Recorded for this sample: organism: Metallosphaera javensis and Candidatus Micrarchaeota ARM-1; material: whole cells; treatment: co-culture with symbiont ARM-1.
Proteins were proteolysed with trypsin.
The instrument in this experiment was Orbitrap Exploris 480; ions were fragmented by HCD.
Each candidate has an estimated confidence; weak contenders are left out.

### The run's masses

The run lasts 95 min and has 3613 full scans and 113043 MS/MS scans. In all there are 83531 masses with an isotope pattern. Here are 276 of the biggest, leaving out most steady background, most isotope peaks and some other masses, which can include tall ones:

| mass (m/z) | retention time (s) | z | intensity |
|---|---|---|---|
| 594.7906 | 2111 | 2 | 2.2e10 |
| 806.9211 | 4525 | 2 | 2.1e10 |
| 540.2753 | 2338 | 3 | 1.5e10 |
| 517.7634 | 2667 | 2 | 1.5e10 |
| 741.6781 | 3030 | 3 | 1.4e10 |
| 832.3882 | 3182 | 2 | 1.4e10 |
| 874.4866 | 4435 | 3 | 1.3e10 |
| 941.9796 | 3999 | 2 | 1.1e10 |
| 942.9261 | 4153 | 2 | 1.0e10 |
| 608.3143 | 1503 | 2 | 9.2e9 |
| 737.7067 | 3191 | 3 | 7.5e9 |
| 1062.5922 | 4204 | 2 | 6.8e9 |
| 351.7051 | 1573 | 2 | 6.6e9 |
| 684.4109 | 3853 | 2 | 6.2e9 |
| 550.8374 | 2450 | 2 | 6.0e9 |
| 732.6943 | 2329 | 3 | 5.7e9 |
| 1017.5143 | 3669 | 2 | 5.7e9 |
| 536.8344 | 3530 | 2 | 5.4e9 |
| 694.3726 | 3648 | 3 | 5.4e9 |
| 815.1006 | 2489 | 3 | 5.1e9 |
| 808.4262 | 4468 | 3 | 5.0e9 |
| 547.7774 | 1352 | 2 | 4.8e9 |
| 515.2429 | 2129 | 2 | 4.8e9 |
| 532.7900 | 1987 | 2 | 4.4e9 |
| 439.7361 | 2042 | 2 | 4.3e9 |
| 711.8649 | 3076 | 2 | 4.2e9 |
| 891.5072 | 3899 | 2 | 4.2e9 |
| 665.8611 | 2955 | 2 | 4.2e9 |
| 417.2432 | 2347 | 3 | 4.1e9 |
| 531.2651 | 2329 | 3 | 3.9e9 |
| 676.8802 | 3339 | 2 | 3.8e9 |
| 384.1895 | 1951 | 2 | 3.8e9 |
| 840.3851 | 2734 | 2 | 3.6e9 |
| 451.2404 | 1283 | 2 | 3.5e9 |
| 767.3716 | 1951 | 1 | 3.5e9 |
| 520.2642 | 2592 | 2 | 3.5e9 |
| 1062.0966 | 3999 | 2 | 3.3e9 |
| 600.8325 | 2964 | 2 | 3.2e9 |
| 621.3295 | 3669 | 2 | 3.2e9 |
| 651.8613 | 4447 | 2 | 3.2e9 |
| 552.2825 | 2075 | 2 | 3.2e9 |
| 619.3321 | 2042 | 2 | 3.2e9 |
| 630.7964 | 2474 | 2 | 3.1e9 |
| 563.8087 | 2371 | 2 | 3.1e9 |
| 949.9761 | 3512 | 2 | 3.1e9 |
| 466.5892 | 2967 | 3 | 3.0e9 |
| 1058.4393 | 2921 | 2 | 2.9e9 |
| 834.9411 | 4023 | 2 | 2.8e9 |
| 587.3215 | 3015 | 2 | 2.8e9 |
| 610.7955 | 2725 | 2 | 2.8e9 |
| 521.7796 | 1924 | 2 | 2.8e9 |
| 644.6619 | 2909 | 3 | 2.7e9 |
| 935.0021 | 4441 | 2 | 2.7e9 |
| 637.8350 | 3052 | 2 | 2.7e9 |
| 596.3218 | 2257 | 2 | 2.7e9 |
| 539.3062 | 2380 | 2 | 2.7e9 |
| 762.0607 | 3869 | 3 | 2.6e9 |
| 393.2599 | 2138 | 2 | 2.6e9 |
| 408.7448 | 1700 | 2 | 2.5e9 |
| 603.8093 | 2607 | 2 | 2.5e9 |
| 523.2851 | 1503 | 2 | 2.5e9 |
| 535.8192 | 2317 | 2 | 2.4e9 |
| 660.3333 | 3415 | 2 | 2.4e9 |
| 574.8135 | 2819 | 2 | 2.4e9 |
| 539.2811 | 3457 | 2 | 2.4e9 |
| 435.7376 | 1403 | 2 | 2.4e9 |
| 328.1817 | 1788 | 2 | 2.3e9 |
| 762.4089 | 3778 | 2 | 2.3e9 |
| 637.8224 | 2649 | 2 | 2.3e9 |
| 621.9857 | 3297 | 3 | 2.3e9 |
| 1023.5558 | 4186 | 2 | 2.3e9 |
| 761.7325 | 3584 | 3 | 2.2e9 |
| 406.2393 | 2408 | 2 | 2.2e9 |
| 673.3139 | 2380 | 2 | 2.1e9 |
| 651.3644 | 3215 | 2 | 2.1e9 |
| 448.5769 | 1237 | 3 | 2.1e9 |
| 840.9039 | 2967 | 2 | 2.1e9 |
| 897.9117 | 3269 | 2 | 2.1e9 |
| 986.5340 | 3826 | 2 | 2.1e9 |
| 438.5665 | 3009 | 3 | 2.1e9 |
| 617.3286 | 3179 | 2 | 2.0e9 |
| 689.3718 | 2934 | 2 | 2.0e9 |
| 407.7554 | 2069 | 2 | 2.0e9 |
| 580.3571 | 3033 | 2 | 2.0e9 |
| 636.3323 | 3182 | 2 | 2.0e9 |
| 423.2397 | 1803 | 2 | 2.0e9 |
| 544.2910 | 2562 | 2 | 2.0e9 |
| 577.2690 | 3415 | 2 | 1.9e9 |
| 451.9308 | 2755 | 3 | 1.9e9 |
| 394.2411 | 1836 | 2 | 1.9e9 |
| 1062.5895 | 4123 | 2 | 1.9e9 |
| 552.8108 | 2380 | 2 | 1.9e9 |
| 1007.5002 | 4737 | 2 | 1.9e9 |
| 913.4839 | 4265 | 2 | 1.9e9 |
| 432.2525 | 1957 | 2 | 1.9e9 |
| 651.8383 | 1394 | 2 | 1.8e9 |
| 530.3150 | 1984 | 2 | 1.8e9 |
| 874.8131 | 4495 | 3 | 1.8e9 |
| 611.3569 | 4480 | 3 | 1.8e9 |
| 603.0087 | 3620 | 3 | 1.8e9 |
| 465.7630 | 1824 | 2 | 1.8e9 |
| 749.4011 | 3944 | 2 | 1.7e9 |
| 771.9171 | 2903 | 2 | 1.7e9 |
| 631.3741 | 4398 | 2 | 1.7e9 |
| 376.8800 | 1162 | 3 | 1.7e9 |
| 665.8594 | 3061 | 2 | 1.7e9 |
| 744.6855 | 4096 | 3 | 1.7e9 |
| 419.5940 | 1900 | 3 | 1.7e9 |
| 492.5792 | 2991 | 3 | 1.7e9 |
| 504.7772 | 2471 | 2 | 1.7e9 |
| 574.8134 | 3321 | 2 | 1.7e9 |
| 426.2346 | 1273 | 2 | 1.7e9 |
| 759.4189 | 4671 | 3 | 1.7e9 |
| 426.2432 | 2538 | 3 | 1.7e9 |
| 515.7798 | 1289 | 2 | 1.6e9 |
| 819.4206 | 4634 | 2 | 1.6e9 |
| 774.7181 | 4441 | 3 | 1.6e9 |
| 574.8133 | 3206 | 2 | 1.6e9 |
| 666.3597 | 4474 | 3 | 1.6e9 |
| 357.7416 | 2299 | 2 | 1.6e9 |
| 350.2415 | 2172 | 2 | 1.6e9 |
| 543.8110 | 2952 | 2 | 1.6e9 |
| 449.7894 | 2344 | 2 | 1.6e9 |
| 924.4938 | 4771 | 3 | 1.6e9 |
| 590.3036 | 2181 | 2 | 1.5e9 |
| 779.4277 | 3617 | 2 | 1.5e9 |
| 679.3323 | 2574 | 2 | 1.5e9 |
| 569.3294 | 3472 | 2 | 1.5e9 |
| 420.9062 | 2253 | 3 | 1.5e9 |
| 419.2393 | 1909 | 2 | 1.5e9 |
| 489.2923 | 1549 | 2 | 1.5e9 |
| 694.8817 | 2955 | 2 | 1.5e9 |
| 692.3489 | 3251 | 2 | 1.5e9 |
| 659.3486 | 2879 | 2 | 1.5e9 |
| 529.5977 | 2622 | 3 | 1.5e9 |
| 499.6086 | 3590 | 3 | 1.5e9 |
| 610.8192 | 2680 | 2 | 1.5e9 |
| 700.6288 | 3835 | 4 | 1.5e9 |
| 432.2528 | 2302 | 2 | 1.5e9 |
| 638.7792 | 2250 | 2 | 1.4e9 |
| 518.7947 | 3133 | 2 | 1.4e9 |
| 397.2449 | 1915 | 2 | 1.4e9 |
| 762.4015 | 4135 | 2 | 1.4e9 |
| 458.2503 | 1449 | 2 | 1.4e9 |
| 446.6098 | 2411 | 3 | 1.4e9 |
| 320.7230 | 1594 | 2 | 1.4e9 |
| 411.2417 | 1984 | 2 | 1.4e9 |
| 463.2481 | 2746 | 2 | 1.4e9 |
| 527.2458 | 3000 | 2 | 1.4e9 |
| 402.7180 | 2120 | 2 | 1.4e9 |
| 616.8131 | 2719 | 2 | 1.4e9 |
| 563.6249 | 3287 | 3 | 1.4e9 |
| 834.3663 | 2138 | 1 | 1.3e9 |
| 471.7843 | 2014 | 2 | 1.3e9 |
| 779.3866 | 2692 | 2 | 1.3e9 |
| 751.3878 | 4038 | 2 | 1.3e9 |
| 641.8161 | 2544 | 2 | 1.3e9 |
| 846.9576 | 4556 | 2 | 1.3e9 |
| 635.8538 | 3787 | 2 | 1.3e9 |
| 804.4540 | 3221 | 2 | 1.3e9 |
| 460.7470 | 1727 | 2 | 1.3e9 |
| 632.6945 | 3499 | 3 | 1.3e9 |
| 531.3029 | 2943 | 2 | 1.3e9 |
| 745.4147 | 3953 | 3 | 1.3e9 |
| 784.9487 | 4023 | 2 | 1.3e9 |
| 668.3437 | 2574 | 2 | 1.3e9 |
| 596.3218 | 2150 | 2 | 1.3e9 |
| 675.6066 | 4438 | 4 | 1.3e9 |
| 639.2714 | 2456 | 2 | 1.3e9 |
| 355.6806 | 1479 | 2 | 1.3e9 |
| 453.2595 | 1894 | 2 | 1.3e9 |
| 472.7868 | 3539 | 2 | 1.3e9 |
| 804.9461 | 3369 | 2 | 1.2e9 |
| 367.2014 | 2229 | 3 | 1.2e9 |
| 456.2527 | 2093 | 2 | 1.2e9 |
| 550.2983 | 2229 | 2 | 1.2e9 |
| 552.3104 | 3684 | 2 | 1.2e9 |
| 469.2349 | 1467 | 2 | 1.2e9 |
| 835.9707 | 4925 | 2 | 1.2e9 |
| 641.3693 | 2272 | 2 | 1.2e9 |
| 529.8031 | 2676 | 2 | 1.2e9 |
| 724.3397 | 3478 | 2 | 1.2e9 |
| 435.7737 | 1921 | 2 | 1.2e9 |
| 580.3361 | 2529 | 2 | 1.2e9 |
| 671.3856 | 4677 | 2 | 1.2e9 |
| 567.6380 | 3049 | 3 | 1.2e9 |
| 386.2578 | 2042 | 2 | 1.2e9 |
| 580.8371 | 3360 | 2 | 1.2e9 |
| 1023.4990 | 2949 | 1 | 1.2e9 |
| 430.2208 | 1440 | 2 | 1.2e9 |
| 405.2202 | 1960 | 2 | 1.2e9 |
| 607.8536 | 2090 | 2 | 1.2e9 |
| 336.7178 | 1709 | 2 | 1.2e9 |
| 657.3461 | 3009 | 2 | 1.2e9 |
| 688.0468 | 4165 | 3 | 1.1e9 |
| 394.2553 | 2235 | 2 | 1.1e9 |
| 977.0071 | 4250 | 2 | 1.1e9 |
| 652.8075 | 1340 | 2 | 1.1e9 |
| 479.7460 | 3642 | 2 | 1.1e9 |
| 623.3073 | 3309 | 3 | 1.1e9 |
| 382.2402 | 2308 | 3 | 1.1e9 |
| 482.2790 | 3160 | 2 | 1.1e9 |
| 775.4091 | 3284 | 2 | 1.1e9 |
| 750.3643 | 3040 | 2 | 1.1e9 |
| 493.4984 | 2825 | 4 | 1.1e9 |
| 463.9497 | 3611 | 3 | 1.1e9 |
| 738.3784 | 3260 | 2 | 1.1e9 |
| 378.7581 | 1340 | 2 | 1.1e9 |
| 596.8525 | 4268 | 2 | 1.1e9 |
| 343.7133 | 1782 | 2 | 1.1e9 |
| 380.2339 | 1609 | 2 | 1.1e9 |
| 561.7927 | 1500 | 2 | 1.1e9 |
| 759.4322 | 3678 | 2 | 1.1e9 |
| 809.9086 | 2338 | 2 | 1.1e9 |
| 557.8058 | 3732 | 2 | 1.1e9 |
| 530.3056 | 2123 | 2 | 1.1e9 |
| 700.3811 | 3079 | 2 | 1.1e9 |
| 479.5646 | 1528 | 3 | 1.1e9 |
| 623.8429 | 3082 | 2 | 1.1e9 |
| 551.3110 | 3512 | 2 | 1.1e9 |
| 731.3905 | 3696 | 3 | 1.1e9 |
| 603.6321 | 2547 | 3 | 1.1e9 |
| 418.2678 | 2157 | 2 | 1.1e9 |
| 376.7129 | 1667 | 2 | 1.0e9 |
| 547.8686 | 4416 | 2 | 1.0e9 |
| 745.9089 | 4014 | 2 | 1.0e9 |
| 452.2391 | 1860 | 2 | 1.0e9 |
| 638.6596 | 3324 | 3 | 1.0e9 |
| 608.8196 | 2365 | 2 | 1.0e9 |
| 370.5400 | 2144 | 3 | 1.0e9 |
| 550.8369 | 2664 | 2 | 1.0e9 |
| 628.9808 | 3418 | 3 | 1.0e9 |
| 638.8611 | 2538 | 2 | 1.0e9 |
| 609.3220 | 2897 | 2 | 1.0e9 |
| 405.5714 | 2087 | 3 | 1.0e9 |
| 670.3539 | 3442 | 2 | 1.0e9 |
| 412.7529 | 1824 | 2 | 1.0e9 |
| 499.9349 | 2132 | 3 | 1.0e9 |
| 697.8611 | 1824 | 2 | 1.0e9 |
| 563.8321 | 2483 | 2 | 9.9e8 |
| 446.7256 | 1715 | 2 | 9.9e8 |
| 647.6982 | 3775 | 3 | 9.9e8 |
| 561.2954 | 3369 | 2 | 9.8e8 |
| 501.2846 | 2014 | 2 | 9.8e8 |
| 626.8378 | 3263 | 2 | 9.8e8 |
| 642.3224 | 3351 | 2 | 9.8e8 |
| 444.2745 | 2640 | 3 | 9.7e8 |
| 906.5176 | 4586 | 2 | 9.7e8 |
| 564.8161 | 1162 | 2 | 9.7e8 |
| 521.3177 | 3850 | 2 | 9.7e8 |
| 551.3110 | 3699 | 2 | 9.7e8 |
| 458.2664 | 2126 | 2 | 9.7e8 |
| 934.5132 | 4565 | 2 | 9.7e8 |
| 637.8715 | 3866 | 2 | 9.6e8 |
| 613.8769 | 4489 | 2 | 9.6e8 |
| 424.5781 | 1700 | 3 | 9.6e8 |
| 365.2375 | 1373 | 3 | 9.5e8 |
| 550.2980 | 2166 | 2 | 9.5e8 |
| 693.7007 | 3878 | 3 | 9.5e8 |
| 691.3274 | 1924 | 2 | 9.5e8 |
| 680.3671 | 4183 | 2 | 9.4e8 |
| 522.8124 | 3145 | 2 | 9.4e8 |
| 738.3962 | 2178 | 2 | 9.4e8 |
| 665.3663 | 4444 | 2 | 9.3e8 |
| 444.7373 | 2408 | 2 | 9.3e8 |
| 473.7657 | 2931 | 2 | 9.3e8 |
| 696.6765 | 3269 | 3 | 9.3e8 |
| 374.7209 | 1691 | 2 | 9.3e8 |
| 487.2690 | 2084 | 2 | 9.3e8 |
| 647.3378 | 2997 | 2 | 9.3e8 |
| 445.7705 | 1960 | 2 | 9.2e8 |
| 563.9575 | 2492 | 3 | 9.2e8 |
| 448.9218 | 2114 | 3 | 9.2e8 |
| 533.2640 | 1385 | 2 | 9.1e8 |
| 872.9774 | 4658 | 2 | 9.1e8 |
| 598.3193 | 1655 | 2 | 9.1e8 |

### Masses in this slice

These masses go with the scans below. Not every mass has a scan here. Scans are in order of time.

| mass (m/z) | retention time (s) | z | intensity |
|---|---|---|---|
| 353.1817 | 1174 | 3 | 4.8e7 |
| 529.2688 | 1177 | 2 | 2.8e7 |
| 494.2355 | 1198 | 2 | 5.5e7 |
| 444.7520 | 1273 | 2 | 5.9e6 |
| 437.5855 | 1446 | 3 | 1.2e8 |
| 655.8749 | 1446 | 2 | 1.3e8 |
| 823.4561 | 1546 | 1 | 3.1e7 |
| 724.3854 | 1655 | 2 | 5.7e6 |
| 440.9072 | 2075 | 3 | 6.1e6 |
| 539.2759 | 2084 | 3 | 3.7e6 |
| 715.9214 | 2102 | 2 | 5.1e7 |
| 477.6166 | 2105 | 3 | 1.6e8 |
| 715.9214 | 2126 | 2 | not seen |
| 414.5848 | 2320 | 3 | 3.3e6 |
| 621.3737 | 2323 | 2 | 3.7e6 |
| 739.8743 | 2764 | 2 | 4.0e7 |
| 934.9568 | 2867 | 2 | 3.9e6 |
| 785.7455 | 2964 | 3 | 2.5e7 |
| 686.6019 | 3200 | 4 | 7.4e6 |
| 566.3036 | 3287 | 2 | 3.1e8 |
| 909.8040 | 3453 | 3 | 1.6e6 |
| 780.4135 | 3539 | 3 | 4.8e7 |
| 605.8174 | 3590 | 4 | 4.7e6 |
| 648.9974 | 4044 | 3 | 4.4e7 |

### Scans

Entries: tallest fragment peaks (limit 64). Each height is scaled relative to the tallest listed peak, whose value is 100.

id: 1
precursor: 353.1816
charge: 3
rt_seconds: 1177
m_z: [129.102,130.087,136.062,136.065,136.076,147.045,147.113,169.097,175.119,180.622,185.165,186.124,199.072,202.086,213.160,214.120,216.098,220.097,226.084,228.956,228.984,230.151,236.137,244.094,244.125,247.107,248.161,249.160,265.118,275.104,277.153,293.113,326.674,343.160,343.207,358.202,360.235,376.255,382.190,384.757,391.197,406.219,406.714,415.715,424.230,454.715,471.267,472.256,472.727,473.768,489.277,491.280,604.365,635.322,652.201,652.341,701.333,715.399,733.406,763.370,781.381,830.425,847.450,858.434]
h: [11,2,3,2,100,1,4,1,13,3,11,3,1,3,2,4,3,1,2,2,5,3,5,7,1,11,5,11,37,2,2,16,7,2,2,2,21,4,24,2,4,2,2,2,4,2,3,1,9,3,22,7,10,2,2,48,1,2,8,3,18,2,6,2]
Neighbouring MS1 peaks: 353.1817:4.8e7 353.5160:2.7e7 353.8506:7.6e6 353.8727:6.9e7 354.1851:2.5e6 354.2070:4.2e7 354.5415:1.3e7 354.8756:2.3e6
Identified fragments: 175.12 [y1 +R], 360.24 [y3 +GK], 180.62 [y3++], 489.28 [y4 +E], 652.34 [y5 +Y], 326.67 [y5++], 781.38 [y6 +E], 391.20 [y6++], 472.73 [y7++ +Y], 277.15 [b2 +LY], 343.21 [y3-NH3], 471.27 [y4-H2O], 472.26 [y4-NH3], 236.14 [y4-H2O++], 763.37 [y6-H2O], 382.19 [y6-H2O++], 249.16 [a2], 186.12 [GK internal], 265.12 [YE-CO internal], 275.10 [YE-H2O internal], 293.11 [YE internal], 136.08 [Y immonium]
Shortlist:
1. LYEYEGKR, 99%

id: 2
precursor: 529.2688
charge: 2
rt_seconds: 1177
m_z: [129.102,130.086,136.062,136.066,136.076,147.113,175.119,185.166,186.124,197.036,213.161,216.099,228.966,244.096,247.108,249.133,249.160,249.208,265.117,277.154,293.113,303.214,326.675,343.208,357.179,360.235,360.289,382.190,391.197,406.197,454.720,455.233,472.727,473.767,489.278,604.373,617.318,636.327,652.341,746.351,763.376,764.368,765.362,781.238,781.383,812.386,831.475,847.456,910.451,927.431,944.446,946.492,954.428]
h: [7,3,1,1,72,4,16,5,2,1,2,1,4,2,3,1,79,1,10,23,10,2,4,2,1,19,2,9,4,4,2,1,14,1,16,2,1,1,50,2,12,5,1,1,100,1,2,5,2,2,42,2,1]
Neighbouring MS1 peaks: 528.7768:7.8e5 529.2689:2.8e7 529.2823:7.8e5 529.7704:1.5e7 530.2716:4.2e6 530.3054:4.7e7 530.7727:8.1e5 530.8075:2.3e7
Same neutral mass as scan 1, at another charge and at about the same time. Shared peaks include scan 1's y1, y3, y4, y5, y5++, y6, y6++ and y7++.
Identified fragments: 175.12 [y1 +R], 303.21 [y2 +K], 360.24 [y3 +G], 489.28 [y4 +E], 652.34 [y5 +Y], 326.68 [y5++], 781.38 [y6 +E], 391.20 [y6++], 944.45 [y7 +Y], 472.73 [y7++], 277.15 [b2 +LY], 406.20 [b3 +E], 343.21 [y3-NH3], 763.38 [y6-H2O], 382.19 [y6-H2O++], 249.16 [a2], 186.12 [GK internal], 265.12 [YE-CO internal], 293.11 [YE internal], 136.08 [Y immonium]
Shortlist:
1. LYEYEGKR, 99%

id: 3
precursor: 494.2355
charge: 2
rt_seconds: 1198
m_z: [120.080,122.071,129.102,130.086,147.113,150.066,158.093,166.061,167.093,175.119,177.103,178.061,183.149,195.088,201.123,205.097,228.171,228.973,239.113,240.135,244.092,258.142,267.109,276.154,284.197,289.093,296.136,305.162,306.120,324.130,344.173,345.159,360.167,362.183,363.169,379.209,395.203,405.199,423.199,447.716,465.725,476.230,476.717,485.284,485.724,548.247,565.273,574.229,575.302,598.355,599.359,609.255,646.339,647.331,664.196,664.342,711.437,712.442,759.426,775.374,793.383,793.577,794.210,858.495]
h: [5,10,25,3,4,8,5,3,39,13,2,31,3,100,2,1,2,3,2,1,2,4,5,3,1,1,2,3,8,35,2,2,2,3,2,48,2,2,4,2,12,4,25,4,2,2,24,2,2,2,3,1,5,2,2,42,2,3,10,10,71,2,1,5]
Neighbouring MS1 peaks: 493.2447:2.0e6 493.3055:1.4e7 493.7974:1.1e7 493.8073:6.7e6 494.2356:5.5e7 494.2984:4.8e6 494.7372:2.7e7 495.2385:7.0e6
Identified fragments: 175.12 [y1 +R], 379.21 [y3 +GF], 565.27 [y5 +AD], 664.34 [y6 +V], 793.38 [y7 +E], 465.73 [y8++ +H], 195.09 [b2 +GH], 324.13 [b3 +E], 423.20 [b4 +V], 158.09 [y1-NH3], 305.16 [y2-NH3], 362.18 [y3-NH3], 548.25 [y5-NH3], 775.37 [y7-H2O], 306.12 [b3-H2O], 476.23 [b5-H2O], 167.09 [a2], 296.14 [a3], 395.20 [a4], 485.72 [p-NH3++], 177.10 [GF-CO internal], 205.10 [GF internal], 239.11 [HE-CO internal], 244.09 [ADG internal], 267.11 [HE internal], 120.08 [F immonium]
Shortlist:
1. GHEVADGFR, 99%
Probable second peptide in the scan: KVLAVAEEK/2 at m/z 493.80, with 147.11 [y1], 228.17 [b2], 276.15 [y2], 405.20 [y3], 575.30 [y5], 646.34 [y6], 711.44 [b7], 759.43 [y7], 858.50 [y8]

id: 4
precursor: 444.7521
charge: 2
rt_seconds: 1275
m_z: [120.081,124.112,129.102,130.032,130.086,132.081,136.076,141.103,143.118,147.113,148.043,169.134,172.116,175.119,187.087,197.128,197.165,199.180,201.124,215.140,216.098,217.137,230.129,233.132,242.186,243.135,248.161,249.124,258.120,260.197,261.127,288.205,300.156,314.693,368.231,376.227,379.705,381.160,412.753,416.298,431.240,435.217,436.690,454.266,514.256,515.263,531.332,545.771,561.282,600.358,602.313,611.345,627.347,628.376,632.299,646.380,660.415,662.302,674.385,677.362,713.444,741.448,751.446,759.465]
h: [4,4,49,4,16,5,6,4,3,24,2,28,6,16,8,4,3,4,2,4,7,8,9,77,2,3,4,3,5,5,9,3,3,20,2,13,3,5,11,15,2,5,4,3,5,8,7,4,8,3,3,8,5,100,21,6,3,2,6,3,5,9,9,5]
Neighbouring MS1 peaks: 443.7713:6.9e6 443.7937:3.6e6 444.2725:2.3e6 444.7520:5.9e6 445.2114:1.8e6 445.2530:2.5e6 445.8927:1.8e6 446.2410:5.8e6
Identified fragments: 175.12 [y1 +R], 288.21 [y2 +L], 416.30 [y3 +K], 531.33 [y4 +D], 628.38 [y5 +P], 314.69 [y5++], 261.13 [b2 +M[Oxidation]L], 611.35 [y5-NH3], 197.13 [b2-CH4SO], 233.13 [a2], 412.75 [p-CH4SO++], 242.19 [KL internal], 454.27 [LPDK internal]
Shortlist:
1. M[Oxidation]LPDKLR, 99%

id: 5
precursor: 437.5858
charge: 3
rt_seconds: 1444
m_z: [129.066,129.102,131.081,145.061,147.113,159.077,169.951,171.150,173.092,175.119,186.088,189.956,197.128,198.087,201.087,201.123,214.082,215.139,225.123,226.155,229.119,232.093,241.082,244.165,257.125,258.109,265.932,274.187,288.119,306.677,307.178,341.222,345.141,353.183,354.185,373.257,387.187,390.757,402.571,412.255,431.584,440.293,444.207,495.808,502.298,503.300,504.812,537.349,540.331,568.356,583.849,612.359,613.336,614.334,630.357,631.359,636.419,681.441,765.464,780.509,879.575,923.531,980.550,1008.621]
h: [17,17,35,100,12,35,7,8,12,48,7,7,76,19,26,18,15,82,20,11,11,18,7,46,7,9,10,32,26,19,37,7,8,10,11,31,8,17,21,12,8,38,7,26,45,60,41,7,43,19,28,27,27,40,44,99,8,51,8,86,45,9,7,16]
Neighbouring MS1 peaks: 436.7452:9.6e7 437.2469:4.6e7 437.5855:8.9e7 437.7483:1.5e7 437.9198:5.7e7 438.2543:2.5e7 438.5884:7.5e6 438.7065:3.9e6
Identified fragments: 147.11 [y1 +K], 244.17 [y2 +P], 412.26 [y4 +PA], 568.36 [y5 +R], 681.44 [y6 +L], 341.22 [y6++], 780.51 [y7 +V], 390.76 [y7++], 879.58 [y8 +V], 440.29 [y8++], 1008.62 [y9 +E], 504.81 [y9++], 540.33 [y10++ +A], 583.85 [y11++ +S], 612.36 [y12++ +G], 145.06 [b2 +SG], 232.09 [b3 +S], 129.10 [y1-H2O], 226.16 [y2-H2O], 495.81 [y9-H2O++], 214.08 [b3-H2O], 431.58 [p-H2O+++], 288.12 [SAE internal], 345.14 [GSAE internal], 387.19 [SAEV internal]
Shortlist:
1. SGSAEVVLRPAPK, 99%

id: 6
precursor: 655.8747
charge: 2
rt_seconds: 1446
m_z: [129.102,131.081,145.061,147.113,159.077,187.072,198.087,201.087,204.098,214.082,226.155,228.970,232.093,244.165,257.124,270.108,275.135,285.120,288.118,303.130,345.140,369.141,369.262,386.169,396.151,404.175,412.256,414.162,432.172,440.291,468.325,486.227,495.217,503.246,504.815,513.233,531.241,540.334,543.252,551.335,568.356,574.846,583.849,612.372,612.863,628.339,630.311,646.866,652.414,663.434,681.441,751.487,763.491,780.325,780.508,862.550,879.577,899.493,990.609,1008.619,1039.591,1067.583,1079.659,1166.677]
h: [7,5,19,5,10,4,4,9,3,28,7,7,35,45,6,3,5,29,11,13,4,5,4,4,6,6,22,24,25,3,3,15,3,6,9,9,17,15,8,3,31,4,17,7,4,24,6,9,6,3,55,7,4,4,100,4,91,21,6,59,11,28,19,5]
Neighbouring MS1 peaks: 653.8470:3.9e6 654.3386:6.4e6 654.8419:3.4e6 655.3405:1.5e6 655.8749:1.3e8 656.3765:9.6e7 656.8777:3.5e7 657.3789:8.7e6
The same neutral mass as scan 5, at another charge and at about the same time. Shared peaks include scan 5's y6, y7, y8, y8++, y9, y9++, y10++ and y11++.
Identified fragments: 147.11 [y1 +K], 244.17 [y2 +P], 412.26 [y4 +PA], 568.36 [y5 +R], 681.44 [y6 +L], 780.51 [y7 +V], 879.58 [y8 +V], 440.29 [y8++], 1008.62 [y9 +E], 504.82 [y9++], 1079.66 [y10 +A], 540.33 [y10++], 583.85 [y11++ +S], 145.06 [b2 +SG], 232.09 [b3 +S], 303.13 [b4 +A], 432.17 [b5 +E], 531.24 [b6 +V], 630.31 [b7 +V], 899.49 [b9 +LR], 1067.58 [b11 +PA], 129.10 [y1-H2O], 226.16 [y2-H2O], 551.34 [y5-NH3], 862.55 [y8-NH3], 990.61 [y9-H2O], 574.85 [y11-H2O++], 214.08 [b3-H2O], 285.12 [b4-H2O], 414.16 [b5-H2O], 513.23 [b6-H2O], 204.10 [a3], 275.14 [a4], 404.18 [a5], 503.25 [a6], 1039.59 [a11], 646.87 [p-H2O++], 131.08 [SA-CO internal], 159.08 [SA internal], 201.09 [AE internal], 270.11 [SAE-H2O internal], 288.12 [SAE internal], 345.14 [GSAE internal], 369.26 [VLR internal]
Shortlist:
1. SGSAEVVLRPAPK, 99%

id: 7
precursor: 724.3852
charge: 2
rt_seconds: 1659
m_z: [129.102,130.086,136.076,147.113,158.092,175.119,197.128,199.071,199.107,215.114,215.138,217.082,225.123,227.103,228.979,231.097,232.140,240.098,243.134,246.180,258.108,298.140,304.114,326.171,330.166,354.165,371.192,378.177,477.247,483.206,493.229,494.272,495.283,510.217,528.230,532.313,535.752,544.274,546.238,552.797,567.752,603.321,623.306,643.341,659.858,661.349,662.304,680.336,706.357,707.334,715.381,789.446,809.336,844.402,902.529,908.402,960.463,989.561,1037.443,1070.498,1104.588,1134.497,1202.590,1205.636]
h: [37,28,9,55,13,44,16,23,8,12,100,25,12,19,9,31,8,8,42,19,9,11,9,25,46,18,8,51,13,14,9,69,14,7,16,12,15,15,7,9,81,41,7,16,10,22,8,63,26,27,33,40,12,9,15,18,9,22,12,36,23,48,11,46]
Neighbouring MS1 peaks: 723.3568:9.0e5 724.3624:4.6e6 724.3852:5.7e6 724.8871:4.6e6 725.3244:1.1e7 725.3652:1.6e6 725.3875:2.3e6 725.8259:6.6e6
Identified fragments: 147.11 [y1 +K], 246.18 [y2 +V], 532.31 [y5 +TNA], 661.35 [y6 +E], 789.45 [y7 +K], 902.53 [y8 +I], 989.56 [y9 +S], 495.28 [y9++], 1104.59 [y10 +D], 552.80 [y10++], 1205.64 [y11 +T], 603.32 [y11++], 659.86 [y12++ +I], 243.13 [b2 +EI], 546.24 [b5 +TDS], 1202.59 [b11], 129.10 [y1-H2O], 130.09 [y1-NH3], 643.34 [y6-H2O], 225.12 [b2-H2O], 326.17 [b3-H2O], 528.23 [b5-H2O], 215.14 [a2], 715.38 [p-H2O++], 199.07 [TD-H2O internal], 217.08 [TD internal], 231.10 [ET internal], 304.11 [TDS internal], 330.17 [ITD internal]
Shortlist:
1. EITDSIKETNAVK, 99%

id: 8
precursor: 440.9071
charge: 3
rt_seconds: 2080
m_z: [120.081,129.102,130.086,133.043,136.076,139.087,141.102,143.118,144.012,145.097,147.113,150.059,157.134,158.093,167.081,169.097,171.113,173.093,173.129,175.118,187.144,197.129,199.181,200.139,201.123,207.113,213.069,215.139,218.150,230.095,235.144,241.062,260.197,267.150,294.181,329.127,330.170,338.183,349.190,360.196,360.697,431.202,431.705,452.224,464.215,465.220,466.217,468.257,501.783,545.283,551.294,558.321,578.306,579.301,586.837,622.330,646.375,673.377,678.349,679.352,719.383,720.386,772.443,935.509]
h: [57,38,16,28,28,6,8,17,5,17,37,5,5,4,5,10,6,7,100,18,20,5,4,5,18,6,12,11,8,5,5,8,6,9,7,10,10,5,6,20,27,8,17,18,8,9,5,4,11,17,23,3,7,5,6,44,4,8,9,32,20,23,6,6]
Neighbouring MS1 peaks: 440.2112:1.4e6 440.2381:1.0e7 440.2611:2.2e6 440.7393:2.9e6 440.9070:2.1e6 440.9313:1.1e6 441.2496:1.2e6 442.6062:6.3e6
Identified fragments: none made
Shortlist: unknown

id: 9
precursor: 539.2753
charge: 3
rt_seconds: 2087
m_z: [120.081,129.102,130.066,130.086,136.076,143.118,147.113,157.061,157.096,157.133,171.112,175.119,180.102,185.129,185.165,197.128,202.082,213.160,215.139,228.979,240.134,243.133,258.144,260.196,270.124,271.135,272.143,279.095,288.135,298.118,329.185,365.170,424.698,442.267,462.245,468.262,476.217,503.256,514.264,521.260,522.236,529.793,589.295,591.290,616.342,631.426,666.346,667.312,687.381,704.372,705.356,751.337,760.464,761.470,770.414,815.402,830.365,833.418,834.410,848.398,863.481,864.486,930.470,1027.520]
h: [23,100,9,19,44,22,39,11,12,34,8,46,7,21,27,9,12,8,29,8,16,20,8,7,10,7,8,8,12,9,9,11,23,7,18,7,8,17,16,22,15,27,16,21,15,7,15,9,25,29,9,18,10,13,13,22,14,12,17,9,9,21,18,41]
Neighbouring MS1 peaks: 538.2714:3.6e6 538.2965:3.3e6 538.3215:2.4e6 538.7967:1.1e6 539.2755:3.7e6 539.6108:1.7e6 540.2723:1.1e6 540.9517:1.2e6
Identified fragments: 175.12 [y1 +R], 462.25 [y3 +TW], 591.29 [y4 +E], 704.37 [y5 +L], 833.42 [y6 +E], 930.47 [y7 +P], 1027.52 [y8 +P], 514.26 [y8++], 185.13 [b2 +LA], 442.27 [b4 +EK], 589.30 [b5 +M[Oxidation]], 815.40 [y6-H2O], 157.13 [a2], 329.19 [AEK internal], 476.22 [AEKM[Oxidation] internal]
Shortlist:
1. LAEKM[Oxidation]PPELETWR, 99%

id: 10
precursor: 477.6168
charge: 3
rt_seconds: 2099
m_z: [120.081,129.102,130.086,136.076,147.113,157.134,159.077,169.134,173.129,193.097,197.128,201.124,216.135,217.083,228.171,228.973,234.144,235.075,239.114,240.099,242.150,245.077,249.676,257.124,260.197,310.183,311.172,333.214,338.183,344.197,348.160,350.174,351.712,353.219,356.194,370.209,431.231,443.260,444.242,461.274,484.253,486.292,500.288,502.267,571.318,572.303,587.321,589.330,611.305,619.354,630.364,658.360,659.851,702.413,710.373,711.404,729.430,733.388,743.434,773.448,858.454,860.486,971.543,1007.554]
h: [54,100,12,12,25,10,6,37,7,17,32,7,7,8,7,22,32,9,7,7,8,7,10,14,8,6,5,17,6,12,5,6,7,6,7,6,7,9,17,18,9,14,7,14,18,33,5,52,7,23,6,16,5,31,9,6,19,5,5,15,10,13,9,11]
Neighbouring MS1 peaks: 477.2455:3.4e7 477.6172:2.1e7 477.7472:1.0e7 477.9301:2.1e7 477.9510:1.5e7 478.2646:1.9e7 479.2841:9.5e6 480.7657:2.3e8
Identified fragments: 147.11 [y1 +K], 234.14 [y2 +S], 333.21 [y3 +V], 461.27 [y4 +Q], 589.33 [y5 +Q], 702.41 [y6 +I], 351.71 [y6++], 773.45 [y7 +A], 860.49 [y8 +S], 1007.55 [y9 +F], 228.17 [b2 +VK], 729.43 [b7], 129.10 [y1-H2O], 130.09 [y1-NH3], 216.14 [y2-H2O], 443.26 [y4-H2O], 444.24 [y4-NH3], 571.32 [y5-H2O], 572.30 [y5-NH3], 159.08 [SA internal], 169.13 [PV-CO internal], 197.13 [PV internal], 242.15 [IQ internal], 257.12 [QQ internal], 344.20 [PVF internal], 356.19 [QQV internal], 370.21 [IQQ internal], 431.23 [PVFS internal], 502.27 [PVFSA internal], 120.08 [F immonium]
Shortlist:
1. VKPVFSAIQQVSK, 99%

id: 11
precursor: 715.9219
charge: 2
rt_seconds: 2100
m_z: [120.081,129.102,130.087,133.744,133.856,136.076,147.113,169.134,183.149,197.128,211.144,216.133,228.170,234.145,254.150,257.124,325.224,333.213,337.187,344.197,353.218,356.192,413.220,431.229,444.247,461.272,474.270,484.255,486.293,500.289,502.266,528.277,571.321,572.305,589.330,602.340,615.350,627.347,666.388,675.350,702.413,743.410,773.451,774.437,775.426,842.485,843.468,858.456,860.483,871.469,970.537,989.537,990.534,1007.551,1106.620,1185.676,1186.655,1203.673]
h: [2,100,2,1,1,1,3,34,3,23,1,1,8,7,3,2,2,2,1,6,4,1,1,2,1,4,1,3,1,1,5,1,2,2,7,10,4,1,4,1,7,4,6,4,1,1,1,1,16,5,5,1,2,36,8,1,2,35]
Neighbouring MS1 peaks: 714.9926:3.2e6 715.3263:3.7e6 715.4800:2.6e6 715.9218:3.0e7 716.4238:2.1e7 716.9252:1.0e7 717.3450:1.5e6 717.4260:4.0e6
The same neutral mass as scan 10, in a different charge state and at about the same time. Recurring here: scan 10's y2, y3, y4, y5, y6, y7, y8 and y9.
Identified fragments: 147.11 [y1 +K], 234.15 [y2 +S], 333.21 [y3 +V], 461.27 [y4 +Q], 589.33 [y5 +Q], 702.41 [y6 +I], 773.45 [y7 +A], 860.48 [y8 +S], 1007.55 [y9 +F], 1106.62 [y10 +V], 1203.67 [y11 +P], 602.34 [y11++], 666.39 [y12++ +K], 228.17 [b2 +VK], 325.22 [b3 +P], 129.10 [y1-H2O], 130.09 [y1-NH3], 216.13 [y2-H2O], 444.25 [y4-NH3], 571.32 [y5-H2O], 572.31 [y5-NH3], 989.54 [y9-H2O], 990.53 [y9-NH3], 1186.66 [y11-NH3], 211.14 [b2-NH3], 169.13 [PV-CO internal], 197.13 [PV internal], 257.12 [QQ internal], 344.20 [PVF internal], 356.19 [QQV internal], 431.23 [PVFS internal], 502.27 [PVFSA internal], 615.35 [PVFSAI internal], 120.08 [F immonium]
Shortlist:
1. VKPVFSAIQQVSK, 99%

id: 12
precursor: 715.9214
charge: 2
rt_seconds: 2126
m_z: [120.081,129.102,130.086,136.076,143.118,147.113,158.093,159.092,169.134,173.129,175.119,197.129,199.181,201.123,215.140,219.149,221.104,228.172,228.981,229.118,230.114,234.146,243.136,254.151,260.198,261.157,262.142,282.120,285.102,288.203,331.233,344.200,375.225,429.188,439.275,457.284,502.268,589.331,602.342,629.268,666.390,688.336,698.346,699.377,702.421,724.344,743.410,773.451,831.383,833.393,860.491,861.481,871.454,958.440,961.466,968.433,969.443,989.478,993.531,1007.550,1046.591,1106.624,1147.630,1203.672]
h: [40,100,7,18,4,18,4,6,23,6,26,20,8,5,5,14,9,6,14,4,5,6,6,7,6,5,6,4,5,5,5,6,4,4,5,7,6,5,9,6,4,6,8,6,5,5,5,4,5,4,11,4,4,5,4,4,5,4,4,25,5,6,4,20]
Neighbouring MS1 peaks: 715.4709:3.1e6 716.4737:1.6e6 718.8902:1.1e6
Same neutral mass as scan 10, in a different charge state and at about the same time. Recurring here: scan 10's b2, y1, y2, y5, y6, y7, y8 and y9.
Identified fragments: 147.11 [y1 +K], 234.15 [y2 +S], 589.33 [y5 +QQV], 702.42 [y6 +I], 773.45 [y7 +A], 860.49 [y8 +S], 1007.55 [y9 +F], 1106.62 [y10 +V], 1203.67 [y11 +P], 602.34 [y11++], 666.39 [y12++ +K], 228.17 [b2 +VK], 129.10 [y1-H2O], 130.09 [y1-NH3], 344.20 [PVF internal], 502.27 [PVFSA internal], 120.08 [F immonium]
Shortlist:
1. VKPVFSAIQQVSK, 99%

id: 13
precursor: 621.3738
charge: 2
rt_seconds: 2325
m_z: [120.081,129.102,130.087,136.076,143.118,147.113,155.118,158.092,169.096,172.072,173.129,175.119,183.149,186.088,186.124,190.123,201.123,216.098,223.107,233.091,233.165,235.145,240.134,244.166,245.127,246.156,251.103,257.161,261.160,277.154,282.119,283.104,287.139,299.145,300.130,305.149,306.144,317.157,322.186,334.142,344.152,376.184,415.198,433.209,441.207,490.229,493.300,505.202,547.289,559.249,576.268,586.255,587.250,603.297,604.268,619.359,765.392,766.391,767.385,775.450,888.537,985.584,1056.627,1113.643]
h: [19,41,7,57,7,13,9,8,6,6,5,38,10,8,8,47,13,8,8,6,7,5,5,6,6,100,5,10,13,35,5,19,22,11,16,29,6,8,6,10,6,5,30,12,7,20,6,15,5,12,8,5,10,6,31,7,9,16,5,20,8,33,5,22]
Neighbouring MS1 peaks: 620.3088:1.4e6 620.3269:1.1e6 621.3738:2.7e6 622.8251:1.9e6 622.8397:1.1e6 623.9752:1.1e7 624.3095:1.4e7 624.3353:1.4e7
Identified fragments: 175.12 [y1 +R], 619.36 [y5], 775.45 [y7 +GV], 888.54 [y8 +I], 985.58 [y9 +P], 493.30 [y9++], 1056.63 [y10 +A], 1113.64 [y11 +G], 186.12 [b2 +KG], 257.16 [b3 +A], 158.09 [y1-NH3], 169.10 [b2-NH3], 240.13 [b3-NH3]
Shortlist:
1. KGAPIGVMVTLR, 99%

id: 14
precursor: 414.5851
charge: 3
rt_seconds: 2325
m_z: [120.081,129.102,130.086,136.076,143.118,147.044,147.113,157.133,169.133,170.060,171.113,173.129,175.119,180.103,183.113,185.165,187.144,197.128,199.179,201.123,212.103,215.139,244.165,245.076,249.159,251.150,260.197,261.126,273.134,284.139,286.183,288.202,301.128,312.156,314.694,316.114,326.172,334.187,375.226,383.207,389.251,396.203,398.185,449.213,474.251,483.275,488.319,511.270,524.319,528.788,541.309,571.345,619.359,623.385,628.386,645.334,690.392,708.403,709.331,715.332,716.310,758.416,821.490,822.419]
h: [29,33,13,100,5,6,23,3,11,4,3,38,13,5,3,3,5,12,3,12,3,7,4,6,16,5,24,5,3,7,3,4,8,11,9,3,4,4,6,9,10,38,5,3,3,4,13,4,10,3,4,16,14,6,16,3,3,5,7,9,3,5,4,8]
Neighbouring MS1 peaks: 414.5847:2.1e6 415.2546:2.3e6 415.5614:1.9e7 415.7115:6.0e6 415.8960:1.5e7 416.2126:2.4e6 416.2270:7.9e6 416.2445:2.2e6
Identified fragments: 175.12 [y1 +R], 288.20 [y2 +L], 389.25 [y3 +T], 488.32 [y4 +V], 619.36 [y5 +M], 524.32 [b6], 623.39 [b7 +V], 758.42 [y7-NH3], 120.08 [b3-H2O++]
Shortlist:
1. KGAPIGVMVTLR, 99%

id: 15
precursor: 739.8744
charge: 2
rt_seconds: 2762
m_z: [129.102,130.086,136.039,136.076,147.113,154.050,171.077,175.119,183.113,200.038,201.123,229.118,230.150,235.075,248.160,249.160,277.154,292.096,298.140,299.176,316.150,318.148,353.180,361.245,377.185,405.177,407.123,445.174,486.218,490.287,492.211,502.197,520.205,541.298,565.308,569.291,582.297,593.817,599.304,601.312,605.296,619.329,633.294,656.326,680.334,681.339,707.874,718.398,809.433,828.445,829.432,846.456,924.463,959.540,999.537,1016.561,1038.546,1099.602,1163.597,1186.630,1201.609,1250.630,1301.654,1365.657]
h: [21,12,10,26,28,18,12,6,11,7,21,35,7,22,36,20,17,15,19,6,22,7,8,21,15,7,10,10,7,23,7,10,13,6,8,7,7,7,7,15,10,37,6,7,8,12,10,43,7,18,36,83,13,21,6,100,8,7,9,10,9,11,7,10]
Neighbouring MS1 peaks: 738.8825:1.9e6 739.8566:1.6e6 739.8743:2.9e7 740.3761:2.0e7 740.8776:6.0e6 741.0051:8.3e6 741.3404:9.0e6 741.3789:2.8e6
Identified fragments: 147.11 [y1 +K], 248.16 [y2 +T], 361.25 [y3 +L], 490.29 [y4 +Q[Deamidated]], 619.33 [y5 +E], 718.40 [y6 +V], 846.46 [y7 +Q], 959.54 [y8 +I], 1016.56 [y9 +G], 1163.60 [y10 +M[Oxidation]], 582.30 [y10++], 1250.63 [y11 +S], 1365.66 [y12 +D], 229.12 [b2 +LD], 316.15 [b3 +S], 520.21 [b5 +M[Oxidation]G], 633.29 [b6 +I], 129.10 [y1-H2O], 130.09 [y1-NH3], 230.15 [y2-H2O], 828.45 [y7-H2O], 829.43 [y7-NH3], 999.54 [y9-NH3], 1099.60 [y10-CH4SO], 1186.63 [y11-CH4SO], 1301.65 [y12-CH4SO], 298.14 [b3-H2O], 445.17 [b4-H2O], 502.20 [b5-H2O], 569.29 [b6-CH4SO], 201.12 [a2], 492.21 [a5], 605.30 [a6], 707.87 [p-CH4SO++], 235.08 [SM[Oxidation] internal], 292.10 [SM[Oxidation]G internal], 318.15 [M[Oxidation]GI internal], 405.18 [SM[Oxidation]GI internal], 407.12 [DSM[Oxidation]G internal], 486.22 [QVEQ[Deamidated] internal]
Shortlist:
1. LDSM[Oxidation]GIQVEQ[Deamidated]LTK, 99%

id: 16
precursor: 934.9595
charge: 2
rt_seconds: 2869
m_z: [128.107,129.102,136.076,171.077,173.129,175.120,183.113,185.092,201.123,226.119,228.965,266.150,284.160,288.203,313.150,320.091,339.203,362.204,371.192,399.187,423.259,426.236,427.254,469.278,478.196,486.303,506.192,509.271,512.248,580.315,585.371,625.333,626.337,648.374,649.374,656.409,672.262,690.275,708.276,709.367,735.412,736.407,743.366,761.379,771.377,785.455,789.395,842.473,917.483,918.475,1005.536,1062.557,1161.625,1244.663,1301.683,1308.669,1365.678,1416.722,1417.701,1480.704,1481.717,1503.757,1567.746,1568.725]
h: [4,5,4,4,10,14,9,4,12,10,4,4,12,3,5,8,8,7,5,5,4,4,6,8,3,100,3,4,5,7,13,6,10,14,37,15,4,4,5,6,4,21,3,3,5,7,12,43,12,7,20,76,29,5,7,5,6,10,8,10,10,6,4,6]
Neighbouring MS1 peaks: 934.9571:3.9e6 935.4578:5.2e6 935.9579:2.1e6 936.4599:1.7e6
Identified fragments: 175.12 [y1 +R], 288.20 [y2 +L], 486.30 [y4 +PT], 585.37 [y5 +V], 656.41 [y6 +A], 785.46 [y7 +E], 842.47 [y8 +G], 1005.54 [y9 +Y], 1062.56 [y10 +G], 201.12 [b2 +VT], 469.28 [y4-NH3], 183.11 [b2-H2O], 284.16 [b3-H2O], 371.19 [b4-H2O], 173.13 [a2], 136.08 [Y immonium]
Shortlist:
1. VTTSDGMIGYGEAVPTLR isolated at M+2, 90%

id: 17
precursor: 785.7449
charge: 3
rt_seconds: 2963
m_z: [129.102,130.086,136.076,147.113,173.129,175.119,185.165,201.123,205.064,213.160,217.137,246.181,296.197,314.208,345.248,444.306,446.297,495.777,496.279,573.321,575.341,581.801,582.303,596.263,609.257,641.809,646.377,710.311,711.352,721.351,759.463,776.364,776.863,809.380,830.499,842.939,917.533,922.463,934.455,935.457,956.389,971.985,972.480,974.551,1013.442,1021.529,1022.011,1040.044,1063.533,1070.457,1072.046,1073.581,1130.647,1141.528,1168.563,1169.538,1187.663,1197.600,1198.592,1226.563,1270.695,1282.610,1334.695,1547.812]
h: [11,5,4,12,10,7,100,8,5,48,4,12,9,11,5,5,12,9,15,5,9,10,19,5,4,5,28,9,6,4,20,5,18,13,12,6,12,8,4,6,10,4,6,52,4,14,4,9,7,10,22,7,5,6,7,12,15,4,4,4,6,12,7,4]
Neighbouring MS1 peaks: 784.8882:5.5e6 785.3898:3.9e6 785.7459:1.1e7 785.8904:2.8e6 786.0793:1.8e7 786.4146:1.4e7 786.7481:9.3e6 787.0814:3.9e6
Identified fragments: 147.11 [y1 +K], 246.18 [y2 +V], 345.25 [y3 +V], 173.13 [y3++], 446.30 [y4 +T], 575.34 [y5 +E], 646.38 [y6 +A], 759.46 [y7 +I], 830.50 [y8 +A], 917.53 [y9 +S], 974.55 [y10 +G], 1130.65 [y12 +GV], 1187.66 [y13 +G], 1334.70 [y14 +M[Oxidation]], 1547.81 [y16 +NV], 842.94 [y17++ +H], 971.99 [y19++ +EE], 1072.05 [y21++ +TV], 213.16 [b2 +IV], 314.21 [b3 +T], 922.46 [b8], 1021.53 [b9 +V], 1168.56 [b10 +M[Oxidation]], 1282.61 [b12 +GG], 641.81 [b12++], 129.10 [y1-H2O], 130.09 [y1-NH3], 1270.70 [y14-CH4SO], 1040.04 [y21-CH4SO++], 1063.53 [y21-NH3++], 296.20 [b3-H2O], 185.17 [a2], 201.12 [VT internal], 205.06 [M[Oxidation]G internal], 972.48 [y19++ isotope]
Shortlist:
1. IVTVEEHNVM[Oxidation]GGVGSAIAETVVK, 99%

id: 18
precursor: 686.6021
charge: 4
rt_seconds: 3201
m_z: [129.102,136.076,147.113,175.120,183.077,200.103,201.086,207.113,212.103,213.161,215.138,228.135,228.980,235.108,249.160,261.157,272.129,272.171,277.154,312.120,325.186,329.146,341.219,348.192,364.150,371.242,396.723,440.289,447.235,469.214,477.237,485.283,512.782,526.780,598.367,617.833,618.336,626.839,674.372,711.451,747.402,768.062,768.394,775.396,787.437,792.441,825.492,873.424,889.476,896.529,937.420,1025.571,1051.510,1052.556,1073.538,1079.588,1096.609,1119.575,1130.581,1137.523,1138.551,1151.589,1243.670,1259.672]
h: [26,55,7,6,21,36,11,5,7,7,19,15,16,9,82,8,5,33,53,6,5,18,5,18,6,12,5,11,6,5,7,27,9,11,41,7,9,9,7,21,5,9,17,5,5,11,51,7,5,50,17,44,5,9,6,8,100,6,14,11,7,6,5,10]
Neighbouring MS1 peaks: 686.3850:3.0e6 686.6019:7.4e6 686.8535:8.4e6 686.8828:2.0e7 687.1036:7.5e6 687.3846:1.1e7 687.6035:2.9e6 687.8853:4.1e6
Identified fragments: 147.11 [y1 +K], 937.42 [y8], 469.21 [y8++], 1151.59 [y20++], 768.06 [y20+++], 200.10 [b2 +AQ], 329.15 [b3 +E], 747.40 [b13++], 129.10 [y1-H2O], 873.42 [y8-CH4SO], 1073.54 [y10-CH4SO], 183.08 [b2-NH3], 312.12 [b3-NH3], 136.08 [Y immonium], 768.39 [y20+++ isotope]
Shortlist:
1. AQELPNIVRPDPYISISASHFNM[Oxidation]K, 90%

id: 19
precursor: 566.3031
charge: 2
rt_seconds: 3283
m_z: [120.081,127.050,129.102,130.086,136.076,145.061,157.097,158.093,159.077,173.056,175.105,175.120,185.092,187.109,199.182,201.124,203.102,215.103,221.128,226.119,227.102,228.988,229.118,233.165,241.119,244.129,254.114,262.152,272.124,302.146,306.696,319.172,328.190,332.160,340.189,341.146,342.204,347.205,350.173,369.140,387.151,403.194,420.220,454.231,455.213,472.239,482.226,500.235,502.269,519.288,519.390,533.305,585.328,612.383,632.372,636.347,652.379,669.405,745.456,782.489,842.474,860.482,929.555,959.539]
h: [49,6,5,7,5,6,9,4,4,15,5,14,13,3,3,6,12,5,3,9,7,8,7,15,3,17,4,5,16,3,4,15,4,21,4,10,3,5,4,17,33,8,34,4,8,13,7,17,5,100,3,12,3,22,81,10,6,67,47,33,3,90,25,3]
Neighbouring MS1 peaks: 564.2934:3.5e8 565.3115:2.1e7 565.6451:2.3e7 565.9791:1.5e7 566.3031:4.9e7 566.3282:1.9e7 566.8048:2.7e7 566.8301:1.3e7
Identified fragments: 632.37 [y5], 745.46 [y6 +L], 860.48 [y7 +D], 173.06 [b2 +DG], 272.12 [b3 +V], 387.15 [b4 +D], 500.24 [b5 +L], 129.10 [y1-H2O], 130.09 [y1-NH3], 842.47 [y7-H2O], 254.11 [b3-H2O], 369.14 [b4-H2O], 482.23 [b5-H2O], 145.06 [a2], 244.13 [a3], 472.24 [a5]
Shortlist:
1. DGVDLDTIRK, 90%

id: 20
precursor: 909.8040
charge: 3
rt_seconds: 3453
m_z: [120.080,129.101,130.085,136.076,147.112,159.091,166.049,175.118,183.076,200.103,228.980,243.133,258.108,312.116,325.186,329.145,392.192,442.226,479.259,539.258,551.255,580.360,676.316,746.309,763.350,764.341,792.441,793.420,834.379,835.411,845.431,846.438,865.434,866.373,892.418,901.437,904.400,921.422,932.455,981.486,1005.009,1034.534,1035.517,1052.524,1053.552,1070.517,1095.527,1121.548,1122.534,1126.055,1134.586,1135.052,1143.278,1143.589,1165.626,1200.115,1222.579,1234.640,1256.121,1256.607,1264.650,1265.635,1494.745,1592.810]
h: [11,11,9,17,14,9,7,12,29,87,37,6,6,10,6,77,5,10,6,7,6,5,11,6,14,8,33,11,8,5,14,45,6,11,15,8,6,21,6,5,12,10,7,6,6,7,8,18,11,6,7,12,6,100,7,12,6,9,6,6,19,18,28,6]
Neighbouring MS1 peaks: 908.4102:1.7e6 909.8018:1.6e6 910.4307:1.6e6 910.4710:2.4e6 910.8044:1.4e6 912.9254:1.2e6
Compared with scan 18, this peptide measures about 15.99 Da lighter. Shared peaks include scan 18's b2, b3 and y1. Moved by the same mass, divided by the ion's charge: that scan's y8 to 921.42, y20++ to 1143.59.
Identified fragments: 147.11 [y1 +K], 392.19 [y3 +NM], 539.26 [y4 +F], 676.32 [y5 +H], 763.35 [y6 +S], 834.38 [y7 +A], 921.42 [y8 +S], 1121.55 [y10 +SI], 1234.64 [y11 +I], 1494.75 [y13 +PY], 981.49 [y17++], 1143.59 [y20++ +PNI], 1200.12 [y21++ +L], 1264.65 [y22++ +E], 200.10 [b2 +AQ], 329.15 [b3 +E], 442.23 [b4 +L], 129.10 [y1-H2O], 130.09 [y1-NH3], 904.40 [y8-NH3], 1134.59 [y20-H2O++], 1135.05 [y20-NH3++], 1256.12 [y22-NH3++], 183.08 [b2-NH3], 312.12 [b3-NH3], 243.13 [EL internal], 258.11 [QE internal], 325.19 [LPN internal], 120.08 [F immonium], 136.08 [Y immonium]
Shortlist:
1. AQELPNIVRPDPYISISASHFNMK, 99%

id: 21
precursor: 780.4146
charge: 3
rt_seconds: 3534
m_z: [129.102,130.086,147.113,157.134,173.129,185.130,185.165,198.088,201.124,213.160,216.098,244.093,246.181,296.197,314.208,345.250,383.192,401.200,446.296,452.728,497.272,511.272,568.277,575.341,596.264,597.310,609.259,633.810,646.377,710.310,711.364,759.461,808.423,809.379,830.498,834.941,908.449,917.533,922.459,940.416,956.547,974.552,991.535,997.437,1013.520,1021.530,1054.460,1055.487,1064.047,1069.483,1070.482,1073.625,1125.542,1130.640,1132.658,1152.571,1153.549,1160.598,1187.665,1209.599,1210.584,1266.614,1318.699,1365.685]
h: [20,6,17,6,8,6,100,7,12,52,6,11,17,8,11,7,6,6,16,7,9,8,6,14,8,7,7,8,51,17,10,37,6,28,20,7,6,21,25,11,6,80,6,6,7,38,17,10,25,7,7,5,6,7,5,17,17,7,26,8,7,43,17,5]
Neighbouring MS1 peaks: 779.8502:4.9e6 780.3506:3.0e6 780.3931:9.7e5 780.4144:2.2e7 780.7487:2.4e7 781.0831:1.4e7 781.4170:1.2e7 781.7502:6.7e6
Compared with scan 17, this peptide measures about 15.99 Da lighter. Shared peaks include scan 17's y5, y6, y7, y8, y9, y10, y12 and y13. Moved by the same mass, divided by the ion's charge: that scan's b10 to 1152.57, b12 to 1266.61, b12++ to 633.81, y14 to 1318.70, y17++ to 834.94.
Identified fragments: 147.11 [y1 +K], 246.18 [y2 +V], 345.25 [y3 +V], 173.13 [y3++], 446.30 [y4 +T], 575.34 [y5 +E], 646.38 [y6 +A], 759.46 [y7 +I], 830.50 [y8 +A], 917.53 [y9 +S], 974.55 [y10 +G], 1073.63 [y11 +V], 1130.64 [y12 +G], 1187.67 [y13 +G], 1318.70 [y14 +M], 834.94 [y17++ +HNV], 1013.52 [y20++ +VEE], 1064.05 [y21++ +T], 213.16 [b2 +IV], 314.21 [b3 +T], 808.42 [b7], 922.46 [b8 +N], 1021.53 [b9 +V], 511.27 [b9++], 1152.57 [b10 +M], 1209.60 [b11 +G], 1266.61 [b12 +G], 633.81 [b12++], 1365.69 [b13 +V], 129.10 [y1-H2O], 130.09 [y1-NH3], 956.55 [y10-H2O], 296.20 [b3-H2O], 452.73 [b8-H2O++], 568.28 [b10-NH3++], 185.17 [a2], 157.13 [AI-CO internal], 185.13 [AI internal], 198.09 [GSA-H2O internal], 201.12 [VT internal], 216.10 [GSA internal], 401.20 [AETV internal]
Shortlist:
1. IVTVEEHNVMGGVGSAIAETVVK, 99%

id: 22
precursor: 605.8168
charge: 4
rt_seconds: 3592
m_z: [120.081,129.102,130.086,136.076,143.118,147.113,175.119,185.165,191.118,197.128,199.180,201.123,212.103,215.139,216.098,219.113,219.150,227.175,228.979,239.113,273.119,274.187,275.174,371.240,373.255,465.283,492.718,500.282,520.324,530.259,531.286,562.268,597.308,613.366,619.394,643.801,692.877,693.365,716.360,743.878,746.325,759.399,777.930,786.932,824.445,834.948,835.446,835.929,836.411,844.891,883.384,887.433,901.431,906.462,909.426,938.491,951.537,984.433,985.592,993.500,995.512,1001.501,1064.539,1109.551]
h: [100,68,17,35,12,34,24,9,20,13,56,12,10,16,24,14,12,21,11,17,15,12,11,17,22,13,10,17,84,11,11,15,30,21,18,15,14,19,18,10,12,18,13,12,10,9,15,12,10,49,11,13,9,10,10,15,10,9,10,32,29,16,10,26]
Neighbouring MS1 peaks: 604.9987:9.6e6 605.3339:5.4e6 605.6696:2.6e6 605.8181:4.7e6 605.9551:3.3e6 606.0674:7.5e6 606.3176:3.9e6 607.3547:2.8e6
Identified fragments: 175.12 [y1 +R], 274.19 [y2 +V], 373.26 [y3 +V], 520.32 [y4 +F], 619.39 [y5 +V], 562.27 [b10++], 643.80 [b11++ +Y], 844.89 [b15++], 901.43 [b16++ +L], 716.36 [b19+++ +VFV], 273.12 [SGQ internal], 120.08 [F immonium], 136.08 [Y immonium]
Shortlist:
1. KDIESGQDLHYVTSDLVFVVR, 90%

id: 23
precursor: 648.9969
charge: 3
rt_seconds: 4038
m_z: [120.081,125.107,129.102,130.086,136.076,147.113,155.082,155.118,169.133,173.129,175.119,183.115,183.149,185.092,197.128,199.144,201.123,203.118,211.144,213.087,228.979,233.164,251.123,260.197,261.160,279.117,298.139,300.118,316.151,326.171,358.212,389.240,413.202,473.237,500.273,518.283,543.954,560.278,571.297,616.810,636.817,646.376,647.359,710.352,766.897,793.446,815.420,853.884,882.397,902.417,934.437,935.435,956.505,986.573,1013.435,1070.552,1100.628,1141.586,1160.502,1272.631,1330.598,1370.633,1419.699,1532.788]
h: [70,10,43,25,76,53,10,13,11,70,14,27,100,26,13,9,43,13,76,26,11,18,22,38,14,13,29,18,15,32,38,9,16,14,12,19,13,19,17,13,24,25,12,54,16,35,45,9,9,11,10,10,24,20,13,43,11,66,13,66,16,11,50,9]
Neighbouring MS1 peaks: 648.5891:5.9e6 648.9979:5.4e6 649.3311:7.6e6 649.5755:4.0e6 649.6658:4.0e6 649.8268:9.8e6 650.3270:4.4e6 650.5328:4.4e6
Identified fragments: none made
Shortlist: unknown

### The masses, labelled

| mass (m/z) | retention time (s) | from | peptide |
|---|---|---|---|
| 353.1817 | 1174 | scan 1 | LYEYEGKR |
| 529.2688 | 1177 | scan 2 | LYEYEGKR |
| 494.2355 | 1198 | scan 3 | GHEVADGFR |
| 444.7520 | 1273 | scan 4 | M[Oxidation]LPDKLR |
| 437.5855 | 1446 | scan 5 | SGSAEVVLRPAPK |
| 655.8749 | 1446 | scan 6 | SGSAEVVLRPAPK |
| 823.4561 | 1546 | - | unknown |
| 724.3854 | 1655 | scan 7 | EITDSIKETNAVK |
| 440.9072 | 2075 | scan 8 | unknown |
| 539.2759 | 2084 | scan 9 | LAEKM[Oxidation]PPELETWR |
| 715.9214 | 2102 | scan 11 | VKPVFSAIQQVSK |
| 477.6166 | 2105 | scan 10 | VKPVFSAIQQVSK |
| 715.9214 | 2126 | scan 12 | VKPVFSAIQQVSK |
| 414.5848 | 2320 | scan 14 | KGAPIGVMVTLR |
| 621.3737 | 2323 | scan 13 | KGAPIGVMVTLR |
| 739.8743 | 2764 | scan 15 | LDSM[Oxidation]GIQVEQ[Deamidated]LTK |
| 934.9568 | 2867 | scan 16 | VTTSDGMIGYGEAVPTLR isolated at M+2 |
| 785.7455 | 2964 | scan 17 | IVTVEEHNVM[Oxidation]GGVGSAIAETVVK |
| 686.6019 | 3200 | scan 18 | AQELPNIVRPDPYISISASHFNM[Oxidation]K |
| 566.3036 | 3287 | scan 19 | DGVDLDTIRK |
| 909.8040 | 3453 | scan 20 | AQELPNIVRPDPYISISASHFNMK |
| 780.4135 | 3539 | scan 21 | IVTVEEHNVMGGVGSAIAETVVK |
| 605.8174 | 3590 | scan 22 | KDIESGQDLHYVTSDLVFVVR |
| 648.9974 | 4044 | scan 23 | unknown |